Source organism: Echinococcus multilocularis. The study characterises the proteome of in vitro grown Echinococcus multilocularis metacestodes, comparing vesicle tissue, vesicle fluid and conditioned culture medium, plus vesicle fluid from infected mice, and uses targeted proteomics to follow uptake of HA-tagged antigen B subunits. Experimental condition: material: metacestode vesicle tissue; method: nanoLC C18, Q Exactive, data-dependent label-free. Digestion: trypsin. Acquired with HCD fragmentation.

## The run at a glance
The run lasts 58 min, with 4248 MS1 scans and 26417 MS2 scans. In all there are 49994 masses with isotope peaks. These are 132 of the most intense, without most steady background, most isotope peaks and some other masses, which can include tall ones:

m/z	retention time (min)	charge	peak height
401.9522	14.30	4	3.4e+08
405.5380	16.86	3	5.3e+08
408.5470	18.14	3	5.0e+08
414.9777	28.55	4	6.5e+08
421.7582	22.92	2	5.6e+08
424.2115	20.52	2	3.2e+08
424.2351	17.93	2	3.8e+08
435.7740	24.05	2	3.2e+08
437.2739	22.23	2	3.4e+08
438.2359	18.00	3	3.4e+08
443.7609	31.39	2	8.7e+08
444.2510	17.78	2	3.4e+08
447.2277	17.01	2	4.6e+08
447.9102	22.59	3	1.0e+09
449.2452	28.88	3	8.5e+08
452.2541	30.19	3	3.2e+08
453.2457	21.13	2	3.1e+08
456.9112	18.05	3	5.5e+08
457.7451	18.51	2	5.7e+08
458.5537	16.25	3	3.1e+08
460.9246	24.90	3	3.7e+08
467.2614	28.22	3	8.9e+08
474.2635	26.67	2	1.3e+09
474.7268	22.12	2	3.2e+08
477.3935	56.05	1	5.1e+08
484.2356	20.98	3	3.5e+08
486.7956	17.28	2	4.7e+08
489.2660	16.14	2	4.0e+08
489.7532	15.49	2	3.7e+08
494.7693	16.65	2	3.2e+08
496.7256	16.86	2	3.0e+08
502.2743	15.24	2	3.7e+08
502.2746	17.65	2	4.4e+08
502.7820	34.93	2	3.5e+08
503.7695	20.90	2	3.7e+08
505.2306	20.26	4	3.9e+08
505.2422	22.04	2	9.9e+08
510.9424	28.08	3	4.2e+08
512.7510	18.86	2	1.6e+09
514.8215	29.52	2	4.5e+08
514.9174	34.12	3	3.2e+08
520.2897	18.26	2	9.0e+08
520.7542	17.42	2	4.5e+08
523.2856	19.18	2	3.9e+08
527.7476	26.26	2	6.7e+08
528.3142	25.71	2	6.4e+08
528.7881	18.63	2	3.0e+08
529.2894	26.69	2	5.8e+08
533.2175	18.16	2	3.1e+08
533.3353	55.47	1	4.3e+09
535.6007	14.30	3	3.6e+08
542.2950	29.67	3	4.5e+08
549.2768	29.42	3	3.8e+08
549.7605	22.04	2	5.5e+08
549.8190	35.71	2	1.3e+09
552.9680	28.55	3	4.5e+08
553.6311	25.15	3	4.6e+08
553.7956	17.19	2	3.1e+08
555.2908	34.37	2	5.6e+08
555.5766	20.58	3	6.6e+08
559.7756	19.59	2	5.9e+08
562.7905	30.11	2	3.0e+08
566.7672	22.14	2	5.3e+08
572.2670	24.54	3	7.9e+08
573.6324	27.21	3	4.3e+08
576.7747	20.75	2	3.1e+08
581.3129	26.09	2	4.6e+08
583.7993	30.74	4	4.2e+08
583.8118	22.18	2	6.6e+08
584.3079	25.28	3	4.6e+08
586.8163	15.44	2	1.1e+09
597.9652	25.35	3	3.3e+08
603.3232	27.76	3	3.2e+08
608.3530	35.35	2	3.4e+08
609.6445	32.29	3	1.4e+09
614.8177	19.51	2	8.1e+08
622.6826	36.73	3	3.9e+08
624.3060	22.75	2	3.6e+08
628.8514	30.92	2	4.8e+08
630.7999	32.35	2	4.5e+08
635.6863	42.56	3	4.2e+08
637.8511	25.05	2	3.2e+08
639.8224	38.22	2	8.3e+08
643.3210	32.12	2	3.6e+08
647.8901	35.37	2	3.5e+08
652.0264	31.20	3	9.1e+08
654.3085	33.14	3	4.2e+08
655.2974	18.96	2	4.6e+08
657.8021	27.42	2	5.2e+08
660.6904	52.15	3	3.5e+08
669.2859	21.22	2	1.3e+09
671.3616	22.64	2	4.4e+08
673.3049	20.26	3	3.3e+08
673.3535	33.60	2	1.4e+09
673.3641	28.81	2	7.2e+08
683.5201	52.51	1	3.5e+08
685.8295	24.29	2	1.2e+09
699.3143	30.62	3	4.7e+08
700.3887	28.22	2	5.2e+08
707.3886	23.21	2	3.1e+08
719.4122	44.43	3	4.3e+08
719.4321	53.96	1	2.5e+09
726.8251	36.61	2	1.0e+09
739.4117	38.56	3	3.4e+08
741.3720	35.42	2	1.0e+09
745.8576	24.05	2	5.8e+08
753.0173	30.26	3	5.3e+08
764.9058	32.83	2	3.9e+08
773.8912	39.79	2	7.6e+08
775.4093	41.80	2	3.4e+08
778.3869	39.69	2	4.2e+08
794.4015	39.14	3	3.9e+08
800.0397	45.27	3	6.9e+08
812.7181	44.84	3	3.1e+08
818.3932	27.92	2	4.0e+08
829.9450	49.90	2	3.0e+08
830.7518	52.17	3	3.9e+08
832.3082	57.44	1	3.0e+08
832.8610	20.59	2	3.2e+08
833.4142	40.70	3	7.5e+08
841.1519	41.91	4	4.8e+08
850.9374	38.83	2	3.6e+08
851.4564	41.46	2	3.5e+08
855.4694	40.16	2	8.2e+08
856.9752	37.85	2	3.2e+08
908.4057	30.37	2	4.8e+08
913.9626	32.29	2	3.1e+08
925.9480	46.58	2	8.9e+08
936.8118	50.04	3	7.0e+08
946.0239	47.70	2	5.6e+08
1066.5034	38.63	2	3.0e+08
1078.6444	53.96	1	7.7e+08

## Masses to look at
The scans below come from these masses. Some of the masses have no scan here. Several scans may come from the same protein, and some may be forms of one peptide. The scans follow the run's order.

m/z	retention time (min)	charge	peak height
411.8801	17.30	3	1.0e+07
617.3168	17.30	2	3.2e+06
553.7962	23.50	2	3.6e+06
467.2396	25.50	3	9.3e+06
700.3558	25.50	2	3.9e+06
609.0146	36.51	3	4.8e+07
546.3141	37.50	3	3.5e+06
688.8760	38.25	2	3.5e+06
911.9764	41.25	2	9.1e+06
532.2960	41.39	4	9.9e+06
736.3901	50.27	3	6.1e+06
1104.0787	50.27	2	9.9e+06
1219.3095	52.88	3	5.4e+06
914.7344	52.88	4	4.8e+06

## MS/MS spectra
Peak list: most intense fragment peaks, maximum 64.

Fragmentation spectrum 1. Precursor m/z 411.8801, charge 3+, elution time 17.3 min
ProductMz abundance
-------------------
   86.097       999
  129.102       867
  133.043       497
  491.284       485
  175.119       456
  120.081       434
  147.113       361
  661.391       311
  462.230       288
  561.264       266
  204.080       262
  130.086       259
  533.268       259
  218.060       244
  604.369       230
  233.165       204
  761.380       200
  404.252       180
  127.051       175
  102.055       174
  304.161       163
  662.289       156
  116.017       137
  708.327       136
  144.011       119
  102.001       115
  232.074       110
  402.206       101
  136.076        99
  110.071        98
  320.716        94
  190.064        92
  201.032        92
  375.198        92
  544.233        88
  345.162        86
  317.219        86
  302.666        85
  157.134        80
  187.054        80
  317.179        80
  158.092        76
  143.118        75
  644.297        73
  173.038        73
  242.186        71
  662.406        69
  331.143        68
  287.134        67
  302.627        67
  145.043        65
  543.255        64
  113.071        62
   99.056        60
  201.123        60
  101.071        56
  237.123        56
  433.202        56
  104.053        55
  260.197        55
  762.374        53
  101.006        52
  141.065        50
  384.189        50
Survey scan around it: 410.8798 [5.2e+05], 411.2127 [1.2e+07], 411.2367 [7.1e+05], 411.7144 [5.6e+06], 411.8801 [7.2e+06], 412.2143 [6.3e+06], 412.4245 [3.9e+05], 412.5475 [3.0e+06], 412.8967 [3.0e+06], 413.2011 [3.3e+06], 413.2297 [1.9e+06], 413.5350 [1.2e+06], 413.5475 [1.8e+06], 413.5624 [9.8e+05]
Fragment matches: 86.097 imm. L/I, 102.055 imm. E, 133.043 a1, 158.092 y1-NH3, 175.119 y1, 204.080 a2, 232.074 b2, 287.134 y2-NH3, 304.161 y2, 345.162 b3, 375.198 y3, 462.230 y4, 533.268 y5, 644.297 y6-H2O, 761.380 y7
Match: C(+57.02)AIKVEASAER (0.99)
Probable second peptide in the scan: C(+57.02)GLSSGIK (2+), giving 147.113 y1, 218.060 b2, 260.197 y2, 317.219 y3, 331.143 b3, 404.252 y4, 491.284 y5, 604.369 y6, 661.391 y7

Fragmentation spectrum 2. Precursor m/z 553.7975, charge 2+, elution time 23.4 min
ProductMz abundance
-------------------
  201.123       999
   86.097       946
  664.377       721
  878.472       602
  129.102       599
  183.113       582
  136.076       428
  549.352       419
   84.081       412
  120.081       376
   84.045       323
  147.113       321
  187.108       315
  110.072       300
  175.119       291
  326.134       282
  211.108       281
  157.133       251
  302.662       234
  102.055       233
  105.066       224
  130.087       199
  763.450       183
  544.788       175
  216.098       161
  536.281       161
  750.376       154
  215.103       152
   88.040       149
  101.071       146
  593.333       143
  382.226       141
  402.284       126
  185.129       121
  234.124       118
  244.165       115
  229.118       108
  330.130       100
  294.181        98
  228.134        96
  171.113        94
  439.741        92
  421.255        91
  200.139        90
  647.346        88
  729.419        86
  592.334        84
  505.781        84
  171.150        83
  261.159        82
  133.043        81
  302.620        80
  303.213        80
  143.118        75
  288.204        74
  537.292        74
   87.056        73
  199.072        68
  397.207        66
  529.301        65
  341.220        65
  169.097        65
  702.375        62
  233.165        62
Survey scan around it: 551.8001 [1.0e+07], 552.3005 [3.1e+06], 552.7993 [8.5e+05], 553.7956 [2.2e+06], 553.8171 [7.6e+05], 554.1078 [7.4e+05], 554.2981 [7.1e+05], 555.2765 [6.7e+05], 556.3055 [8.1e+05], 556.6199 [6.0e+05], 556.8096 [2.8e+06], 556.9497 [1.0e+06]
Fragment matches: 84.045 imm. E-H2O, 84.081 imm. K-NH3, 88.040 imm. D, 102.055 a1, 120.081 imm. F, 129.102 y1-H2O, 130.087 y1-NH3, 147.113 y1, 201.123 a2, 211.108 b2-H2O, 229.118 b2, 303.213 y2, 326.134 b3-H2O, 330.130 internal DVD, 382.226 y6++, 402.284 y3, 439.741 y7++, 544.788 parent-H2O++, 549.352 y4, 647.346 y5-NH3, 664.377 y5, 763.450 y6, 878.472 y7
Match: EVDVDFVRK (0.99)

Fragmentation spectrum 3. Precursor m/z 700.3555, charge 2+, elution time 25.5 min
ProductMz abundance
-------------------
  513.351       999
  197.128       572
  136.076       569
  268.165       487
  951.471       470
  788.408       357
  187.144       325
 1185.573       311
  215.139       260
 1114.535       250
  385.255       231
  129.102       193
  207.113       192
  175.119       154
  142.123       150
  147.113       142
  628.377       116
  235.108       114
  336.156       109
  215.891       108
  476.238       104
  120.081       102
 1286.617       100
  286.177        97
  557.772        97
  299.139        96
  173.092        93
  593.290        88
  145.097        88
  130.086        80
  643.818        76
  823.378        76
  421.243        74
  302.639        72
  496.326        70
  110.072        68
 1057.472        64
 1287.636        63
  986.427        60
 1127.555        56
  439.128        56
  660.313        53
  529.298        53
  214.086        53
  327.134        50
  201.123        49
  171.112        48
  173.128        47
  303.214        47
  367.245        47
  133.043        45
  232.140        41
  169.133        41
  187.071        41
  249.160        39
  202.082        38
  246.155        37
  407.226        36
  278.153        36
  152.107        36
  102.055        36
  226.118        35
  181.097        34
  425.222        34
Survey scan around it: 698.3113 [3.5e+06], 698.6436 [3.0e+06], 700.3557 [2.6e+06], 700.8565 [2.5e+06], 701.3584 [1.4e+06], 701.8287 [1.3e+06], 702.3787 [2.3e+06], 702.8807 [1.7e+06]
Fragment matches: 129.102 y1-H2O, 130.086 y1-NH3, 133.043 imm. C(cam), 136.076 imm. Y, 145.097 internal TA-CO, 147.113 y1, 173.092 internal TA, 187.144 a2, 197.128 b2-H2O, 207.113 internal AY-CO, 215.139 b2, 235.108 internal AY, 268.165 b3-H2O, 286.177 b3, 299.139 internal YY-CO, 303.214 y2, 327.134 internal YY, 336.156 internal TAY, 367.245 internal PLR, 439.128 internal YC(+57.02)D, 476.238 y7++, 496.326 y4-NH3, 513.351 y4, 557.772 y8++, 593.290 y9++, 628.377 y5, 643.818 y10++, 788.408 y6, 951.471 y7, 1114.535 y8, 1185.573 y9, 1286.617 y10
Match: ITAYYC(+57.02)DPLRK (0.99)

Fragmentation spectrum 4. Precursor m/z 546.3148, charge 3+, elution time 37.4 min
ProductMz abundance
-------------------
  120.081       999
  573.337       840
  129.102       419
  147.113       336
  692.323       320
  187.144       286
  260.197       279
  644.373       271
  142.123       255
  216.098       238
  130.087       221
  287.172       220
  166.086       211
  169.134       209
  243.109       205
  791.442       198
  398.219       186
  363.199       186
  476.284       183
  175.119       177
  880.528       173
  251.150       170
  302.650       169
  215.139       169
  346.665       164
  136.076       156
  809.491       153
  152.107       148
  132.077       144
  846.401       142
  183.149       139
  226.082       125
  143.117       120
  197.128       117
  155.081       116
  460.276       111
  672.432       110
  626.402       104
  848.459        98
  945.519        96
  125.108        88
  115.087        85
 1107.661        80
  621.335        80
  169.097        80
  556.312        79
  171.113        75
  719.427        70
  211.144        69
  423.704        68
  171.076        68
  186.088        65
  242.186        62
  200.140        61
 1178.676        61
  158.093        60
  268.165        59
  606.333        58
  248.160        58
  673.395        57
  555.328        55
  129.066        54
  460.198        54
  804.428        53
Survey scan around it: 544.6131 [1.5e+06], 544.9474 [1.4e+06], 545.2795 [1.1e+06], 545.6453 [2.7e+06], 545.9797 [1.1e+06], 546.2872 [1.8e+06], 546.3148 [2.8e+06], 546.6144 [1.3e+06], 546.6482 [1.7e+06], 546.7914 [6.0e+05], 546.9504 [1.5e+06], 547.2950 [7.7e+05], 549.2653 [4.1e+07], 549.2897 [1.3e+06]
Fragment matches: 129.102 y1-H2O, 130.087 y1-NH3, 147.113 y1, 187.144 a2, 197.128 b2-H2O, 215.139 b2, 242.186 y2-H2O, 260.197 y2, 460.276 y4, 672.432 y6, 809.491 y7, 880.528 y8, 1107.661 y10, 1178.676 y11
Match: LTNQANIAHVLAELK at M+2 (0.99)

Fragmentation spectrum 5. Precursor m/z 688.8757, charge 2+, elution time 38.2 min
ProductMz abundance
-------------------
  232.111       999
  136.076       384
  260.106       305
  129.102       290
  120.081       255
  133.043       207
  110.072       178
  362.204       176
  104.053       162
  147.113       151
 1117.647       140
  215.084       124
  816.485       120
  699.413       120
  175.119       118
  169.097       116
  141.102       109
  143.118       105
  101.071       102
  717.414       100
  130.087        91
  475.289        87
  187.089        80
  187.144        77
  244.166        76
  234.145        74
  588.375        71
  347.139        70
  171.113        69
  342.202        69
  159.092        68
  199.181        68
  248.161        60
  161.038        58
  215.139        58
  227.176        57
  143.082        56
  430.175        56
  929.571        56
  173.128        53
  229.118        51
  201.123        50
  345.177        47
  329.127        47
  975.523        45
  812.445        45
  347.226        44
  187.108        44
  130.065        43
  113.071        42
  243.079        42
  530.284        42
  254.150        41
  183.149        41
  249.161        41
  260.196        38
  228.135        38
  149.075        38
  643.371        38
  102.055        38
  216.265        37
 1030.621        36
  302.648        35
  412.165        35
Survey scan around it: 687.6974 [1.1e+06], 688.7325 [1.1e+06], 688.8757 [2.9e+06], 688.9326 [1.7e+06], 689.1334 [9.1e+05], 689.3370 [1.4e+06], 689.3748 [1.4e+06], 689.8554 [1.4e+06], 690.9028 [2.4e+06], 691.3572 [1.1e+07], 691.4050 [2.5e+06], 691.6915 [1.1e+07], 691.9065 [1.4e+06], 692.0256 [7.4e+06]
Fragment matches: 102.055 imm. E, 129.102 y1-H2O, 130.087 y1-NH3, 133.043 a1, 147.113 y1, 169.097 internal VS-H2O, 187.108 internal VS, 187.144 internal TL-CO, 199.181 internal LI-CO, 201.123 internal VE-CO, 215.139 internal TL, 227.176 internal LI, 228.135 internal IN, 229.118 internal VE, 232.111 a2, 248.161 y2, 260.106 b2, 329.127 b3-H2O, 342.202 internal LVE, 345.177 y3-NH3, 347.139 b3, 362.204 y3, 430.175 b4-H2O, 475.289 y4, 588.375 y5, 717.414 y6, 816.485 y7, 929.571 y8, 1030.621 y9, 1117.647 y10
Match: C(+57.02)VSTLVELINTK (0.99)

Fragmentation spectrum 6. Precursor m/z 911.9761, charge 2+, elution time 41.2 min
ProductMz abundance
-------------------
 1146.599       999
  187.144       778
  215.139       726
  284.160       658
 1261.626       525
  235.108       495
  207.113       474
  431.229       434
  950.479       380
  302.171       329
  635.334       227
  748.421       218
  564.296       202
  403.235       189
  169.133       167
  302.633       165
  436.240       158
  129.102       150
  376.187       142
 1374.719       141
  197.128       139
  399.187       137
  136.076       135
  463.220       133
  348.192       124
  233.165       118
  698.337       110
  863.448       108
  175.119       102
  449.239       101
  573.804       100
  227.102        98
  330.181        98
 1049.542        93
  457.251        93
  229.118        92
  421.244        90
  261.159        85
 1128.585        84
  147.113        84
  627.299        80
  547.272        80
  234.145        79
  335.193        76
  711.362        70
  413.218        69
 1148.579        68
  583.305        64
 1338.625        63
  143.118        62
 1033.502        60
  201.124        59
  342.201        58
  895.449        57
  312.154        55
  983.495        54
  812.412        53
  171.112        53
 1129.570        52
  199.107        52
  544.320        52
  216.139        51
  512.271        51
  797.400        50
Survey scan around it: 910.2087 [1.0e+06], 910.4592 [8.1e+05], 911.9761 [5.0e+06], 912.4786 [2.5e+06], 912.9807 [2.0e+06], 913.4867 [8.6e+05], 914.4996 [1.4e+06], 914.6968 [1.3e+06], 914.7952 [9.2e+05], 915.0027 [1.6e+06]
Fragment matches: 129.102 y1-H2O, 147.113 y1, 187.144 a2, 197.128 b2-H2O, 201.124 internal LS, 207.113 internal SF-CO, 215.139 b2, 229.118 internal ID, 233.165 internal FI-CO, 234.145 y2, 235.108 internal SF, 261.159 internal FI, 284.160 b3-H2O, 302.171 b3, 312.154 internal DPV, 330.181 internal LSF-H2O, 335.193 y3, 348.192 internal LSF, 376.187 internal FID, 399.187 internal DPVS, 421.244 a4, 431.229 b4-H2O, 436.240 y4, 449.239 b4, 463.220 internal SFID, 512.271 internal PVSDL, 547.272 y5-NH3, 564.296 y5, 573.804 y11++, 583.305 internal PVSDLA, 635.334 y6, 748.421 y7, 863.448 y8, 950.479 y9, 1049.542 y10, 1128.585 y11-H2O, 1129.570 y11-NH3, 1146.599 y11, 1261.626 y12, 1374.719 y13
Match: TLSFIDPVSDLAQTTSK (0.99)

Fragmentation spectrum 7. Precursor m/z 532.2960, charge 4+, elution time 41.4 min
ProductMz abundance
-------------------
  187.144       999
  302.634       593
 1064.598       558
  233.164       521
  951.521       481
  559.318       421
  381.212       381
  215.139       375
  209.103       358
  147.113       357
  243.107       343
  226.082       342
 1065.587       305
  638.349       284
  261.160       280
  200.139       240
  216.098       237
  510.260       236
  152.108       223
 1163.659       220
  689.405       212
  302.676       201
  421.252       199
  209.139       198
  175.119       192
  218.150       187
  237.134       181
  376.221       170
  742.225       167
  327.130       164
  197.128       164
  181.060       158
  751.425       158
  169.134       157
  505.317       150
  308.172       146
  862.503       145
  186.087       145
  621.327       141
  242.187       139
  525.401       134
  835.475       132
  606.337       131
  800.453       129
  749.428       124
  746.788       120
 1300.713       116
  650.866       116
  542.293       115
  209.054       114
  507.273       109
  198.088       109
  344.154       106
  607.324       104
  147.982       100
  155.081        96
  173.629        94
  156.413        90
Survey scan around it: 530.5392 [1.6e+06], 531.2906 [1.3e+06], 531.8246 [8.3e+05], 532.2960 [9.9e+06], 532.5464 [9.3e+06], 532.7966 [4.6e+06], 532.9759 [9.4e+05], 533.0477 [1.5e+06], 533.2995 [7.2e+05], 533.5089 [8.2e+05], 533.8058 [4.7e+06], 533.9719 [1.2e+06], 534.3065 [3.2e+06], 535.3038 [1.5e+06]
Fragment matches: 147.113 y1, 187.144 a2, 197.128 b2-H2O, 200.139 y2-H2O, 215.139 b2, 218.150 y2, 308.172 internal AHV, 344.154 internal TNQ, 376.221 y6++, 381.212 y3, 421.252 internal IAHV, 510.260 y4, 621.327 y5-NH3, 638.349 y5, 650.866 y11++, 800.453 b15-NH3++, 835.475 y15++, 951.521 y8, 1064.598 y9, 1163.659 y10, 1300.713 y11
Match: LTNQANIAHVLAELKEYAK (0.99)

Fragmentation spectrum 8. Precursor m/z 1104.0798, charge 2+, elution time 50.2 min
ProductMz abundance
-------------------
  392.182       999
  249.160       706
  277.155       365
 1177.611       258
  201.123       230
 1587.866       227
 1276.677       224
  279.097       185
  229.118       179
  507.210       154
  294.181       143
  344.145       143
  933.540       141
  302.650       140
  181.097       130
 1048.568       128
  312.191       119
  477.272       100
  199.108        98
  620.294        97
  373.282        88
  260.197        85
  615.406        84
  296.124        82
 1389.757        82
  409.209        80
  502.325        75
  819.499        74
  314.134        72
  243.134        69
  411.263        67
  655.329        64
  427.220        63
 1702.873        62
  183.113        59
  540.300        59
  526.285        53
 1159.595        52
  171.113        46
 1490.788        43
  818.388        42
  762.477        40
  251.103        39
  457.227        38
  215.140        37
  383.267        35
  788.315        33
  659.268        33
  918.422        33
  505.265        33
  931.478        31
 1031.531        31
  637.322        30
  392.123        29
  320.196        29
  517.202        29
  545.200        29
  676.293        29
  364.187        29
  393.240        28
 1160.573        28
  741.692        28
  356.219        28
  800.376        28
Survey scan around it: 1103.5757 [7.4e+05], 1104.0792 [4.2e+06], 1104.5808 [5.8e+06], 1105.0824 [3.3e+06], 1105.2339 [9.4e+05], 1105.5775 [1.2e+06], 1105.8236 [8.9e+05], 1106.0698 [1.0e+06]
Fragment matches: 171.113 internal PT-CO, 181.097 internal PT-H2O, 199.108 internal PT, 201.123 internal DI-CO, 215.140 internal TL, 229.118 internal DI, 243.134 internal LE, 249.160 a2, 251.103 internal YD-CO, 260.197 y2, 277.155 b2, 279.097 internal YD, 294.181 internal PTL-H2O, 296.124 internal DPT-H2O, 312.191 internal PTL, 314.134 internal DPT, 344.145 internal DID, 356.219 internal LEL, 364.187 a3, 373.282 y3, 392.182 b3, 411.263 internal PTLV, 427.220 internal IDPT, 457.227 internal LVED, 477.272 a4, 502.325 y4, 505.265 b4, 507.210 internal YDID, 540.300 internal PTLVE, 615.406 y5, 620.294 b5, 655.329 internal PTLVED, 762.477 y6, 800.376 b7-H2O, 818.388 b7, 819.499 y7, 931.478 b8, 933.540 y8, 1031.531 y9-NH3, 1048.568 y9, 1159.595 b10, 1160.573 y10-NH3, 1177.611 y10, 1276.677 y11, 1389.757 y12, 1587.866 y14
Match: LYDIDPTLVEDNGFLELLK (0.99)

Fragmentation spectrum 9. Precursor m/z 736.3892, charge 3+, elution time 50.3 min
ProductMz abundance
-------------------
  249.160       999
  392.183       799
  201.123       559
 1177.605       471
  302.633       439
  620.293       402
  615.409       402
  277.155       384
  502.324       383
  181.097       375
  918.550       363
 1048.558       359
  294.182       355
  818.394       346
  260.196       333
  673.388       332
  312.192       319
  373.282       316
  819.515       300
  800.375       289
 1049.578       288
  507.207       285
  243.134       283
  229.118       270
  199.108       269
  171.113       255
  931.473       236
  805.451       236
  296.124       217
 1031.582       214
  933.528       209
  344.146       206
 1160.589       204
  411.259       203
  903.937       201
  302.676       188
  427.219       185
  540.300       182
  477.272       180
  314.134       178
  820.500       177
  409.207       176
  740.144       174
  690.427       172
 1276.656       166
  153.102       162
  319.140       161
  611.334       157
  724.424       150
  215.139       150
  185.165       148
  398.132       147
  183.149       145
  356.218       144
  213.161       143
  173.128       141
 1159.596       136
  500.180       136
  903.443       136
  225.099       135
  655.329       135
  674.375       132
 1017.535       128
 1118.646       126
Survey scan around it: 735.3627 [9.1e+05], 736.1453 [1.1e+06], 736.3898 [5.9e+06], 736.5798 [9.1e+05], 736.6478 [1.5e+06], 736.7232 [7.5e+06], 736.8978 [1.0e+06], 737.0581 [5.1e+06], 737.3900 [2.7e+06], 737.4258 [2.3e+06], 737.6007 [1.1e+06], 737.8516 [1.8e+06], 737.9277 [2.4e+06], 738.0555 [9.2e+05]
The same neutral mass as scan 8, at another charge and at about the same time. The peaks in common include scan 8's b10, y2, y3, y4, y5, y8, y9 and y10.
Fragment matches: 249.160 a2, 260.196 y2, 277.155 b2, 294.182 internal PTL-H2O, 296.124 internal DPT-H2O, 312.192 internal PTL, 314.134 internal DPT, 319.140 internal NGF, 344.146 internal DID, 356.218 internal LEL, 373.282 y3, 392.183 b3, 411.259 internal PTLV, 427.219 internal IDPT, 502.324 y4, 507.207 internal YDID, 540.300 internal PTLVE, 615.409 y5, 620.293 b5, 655.329 internal PTLVED, 800.375 b7-H2O, 818.394 b7, 931.473 b8, 933.528 y8, 1048.558 y9, 1159.596 b10, 1160.589 y10-NH3, 1177.605 y10
Match: LYDIDPTLVEDNGFLELLK (0.99)

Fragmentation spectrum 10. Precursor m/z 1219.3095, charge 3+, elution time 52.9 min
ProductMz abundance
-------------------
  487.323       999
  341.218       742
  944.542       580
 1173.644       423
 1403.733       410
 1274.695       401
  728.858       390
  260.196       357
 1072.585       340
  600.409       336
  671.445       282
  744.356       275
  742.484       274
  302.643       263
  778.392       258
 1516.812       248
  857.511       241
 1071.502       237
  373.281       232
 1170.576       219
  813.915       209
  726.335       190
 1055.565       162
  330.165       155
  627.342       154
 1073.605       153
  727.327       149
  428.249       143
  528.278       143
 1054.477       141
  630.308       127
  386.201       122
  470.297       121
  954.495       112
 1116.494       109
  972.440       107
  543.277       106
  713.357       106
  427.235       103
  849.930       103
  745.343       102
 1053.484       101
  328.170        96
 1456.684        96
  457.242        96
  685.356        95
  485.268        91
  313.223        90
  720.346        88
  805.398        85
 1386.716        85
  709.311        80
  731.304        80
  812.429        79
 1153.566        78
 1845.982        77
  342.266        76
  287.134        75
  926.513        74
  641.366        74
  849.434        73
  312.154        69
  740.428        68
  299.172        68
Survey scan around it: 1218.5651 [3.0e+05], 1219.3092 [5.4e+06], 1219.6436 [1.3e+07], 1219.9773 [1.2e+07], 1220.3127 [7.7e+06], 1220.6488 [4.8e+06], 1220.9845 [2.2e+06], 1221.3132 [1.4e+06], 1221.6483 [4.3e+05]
Fragment matches: 260.196 y2, 287.134 internal TNA, 299.172 internal AIN, 312.154 internal ISE-H2O, 313.223 a3, 328.170 internal PMV, 330.165 internal ISE, 341.218 b3, 373.281 y3, 386.201 internal VTNA, 427.235 internal PMVV, 428.249 b4, 470.297 y4-NH3, 487.323 y4, 543.277 b5, 600.409 y5, 630.308 b6, 671.445 y6, 726.335 b7-H2O, 727.327 b7-NH3, 742.484 y7, 744.356 b7, 857.511 y8, 944.542 y9, 972.440 b9, 1054.477 b10-NH3, 1055.565 y10-NH3, 1071.502 b10, 1072.585 y10, 1153.566 b11-NH3, 1170.576 b11, 1173.644 y11, 1274.695 y12, 1386.716 y13-NH3, 1403.733 y13, 1516.812 y14, 1845.982 y17
Match: NLLSDSNPMVVTNAVAAISEILETTQSDAAINLLK (0.99)

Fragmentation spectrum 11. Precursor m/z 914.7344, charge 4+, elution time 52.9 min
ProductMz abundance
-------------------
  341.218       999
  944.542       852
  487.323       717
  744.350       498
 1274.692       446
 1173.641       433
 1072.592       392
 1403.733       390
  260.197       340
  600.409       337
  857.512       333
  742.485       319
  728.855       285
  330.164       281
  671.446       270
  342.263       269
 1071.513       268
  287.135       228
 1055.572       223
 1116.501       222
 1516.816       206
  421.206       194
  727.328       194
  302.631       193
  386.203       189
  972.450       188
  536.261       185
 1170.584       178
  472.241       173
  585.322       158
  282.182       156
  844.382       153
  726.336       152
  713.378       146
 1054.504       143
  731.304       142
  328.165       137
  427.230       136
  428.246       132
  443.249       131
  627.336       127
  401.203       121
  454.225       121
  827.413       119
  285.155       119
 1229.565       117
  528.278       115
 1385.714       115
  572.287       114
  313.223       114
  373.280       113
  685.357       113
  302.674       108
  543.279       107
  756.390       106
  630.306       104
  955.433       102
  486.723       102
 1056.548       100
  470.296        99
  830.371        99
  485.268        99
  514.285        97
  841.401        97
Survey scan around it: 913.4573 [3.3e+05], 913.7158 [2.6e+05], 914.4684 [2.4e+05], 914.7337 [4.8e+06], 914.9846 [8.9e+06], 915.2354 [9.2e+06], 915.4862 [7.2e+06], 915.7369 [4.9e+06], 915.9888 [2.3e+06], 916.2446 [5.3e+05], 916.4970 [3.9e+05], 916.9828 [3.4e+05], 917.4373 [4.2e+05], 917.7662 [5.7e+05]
The same neutral mass as scan 10, at another charge and at about the same time. The peaks in common include that scan's y7, y8, y9, y10, y11, y12, y13 and y14.
Fragment matches: 260.197 y2, 285.155 internal NAV, 287.135 internal TNA, 313.223 a3, 330.164 internal ISE, 341.218 b3, 373.280 y3, 386.203 internal VTNA, 401.203 internal AISE, 428.246 b4, 443.249 internal ISEI, 470.296 y4-NH3, 487.323 y4, 543.279 b5, 600.409 y5, 630.306 b6, 671.446 y6, 726.336 b7-H2O, 727.328 b7-NH3, 742.485 y7, 744.350 b7, 841.401 b8, 857.512 y8, 944.542 y9, 955.433 b9-NH3, 972.450 b9, 1054.504 b10-NH3, 1055.572 y10-NH3, 1071.513 b10, 1072.592 y10, 1170.584 b11, 1173.641 y11, 1274.692 y12, 1385.714 y13-H2O, 1403.733 y13, 1516.816 y14
Match: NLLSDSNPMVVTNAVAAISEILETTQSDAAINLLK (0.99)

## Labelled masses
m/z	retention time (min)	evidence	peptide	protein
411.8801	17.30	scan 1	C(+57.02)AIKVEASAER	AP complex subunit beta (A0A087W1W6)
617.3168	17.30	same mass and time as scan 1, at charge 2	C(+57.02)AIKVEASAER	AP complex subunit beta (A0A087W1W6)
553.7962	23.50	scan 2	EVDVDFVRK	AP complex subunit beta (A0A087W1W6)
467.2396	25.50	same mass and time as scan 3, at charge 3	ITAYYC(+57.02)DPLRK	AP complex subunit beta (A0A087W1W6)
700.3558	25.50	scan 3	ITAYYC(+57.02)DPLRK	AP complex subunit beta (A0A087W1W6)
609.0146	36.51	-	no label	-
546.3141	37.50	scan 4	LTNQANIAHVLAELK at M+2	AP complex subunit beta (A0A087W1W6)
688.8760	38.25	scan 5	C(+57.02)VSTLVELINTK	AP complex subunit beta (A0A087W1W6)
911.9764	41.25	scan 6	TLSFIDPVSDLAQTTSK	AP complex subunit beta (A0A087W1W6)
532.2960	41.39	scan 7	LTNQANIAHVLAELKEYAK	AP complex subunit beta (A0A087W1W6)
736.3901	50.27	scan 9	LYDIDPTLVEDNGFLELLK	AP complex subunit beta (A0A087W1W6)
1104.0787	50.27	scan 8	LYDIDPTLVEDNGFLELLK	AP complex subunit beta (A0A087W1W6)
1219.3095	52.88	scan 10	NLLSDSNPMVVTNAVAAISEILETTQSDAAINLLK	AP complex subunit beta (A0A087W1W6)
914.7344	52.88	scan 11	NLLSDSNPMVVTNAVAAISEILETTQSDAAINLLK	AP complex subunit beta (A0A087W1W6)

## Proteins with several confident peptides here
- Scans 1, 2, 3, 4, 5, 6, 7, 8, 9, 10 and 11: 9 peptides of AP complex subunit beta (EmuJ_000240100, A0A087W1W6). These scans cover residues 131-141, 161-214, 282-298, 361-388 and 396-418 of its 976 residues.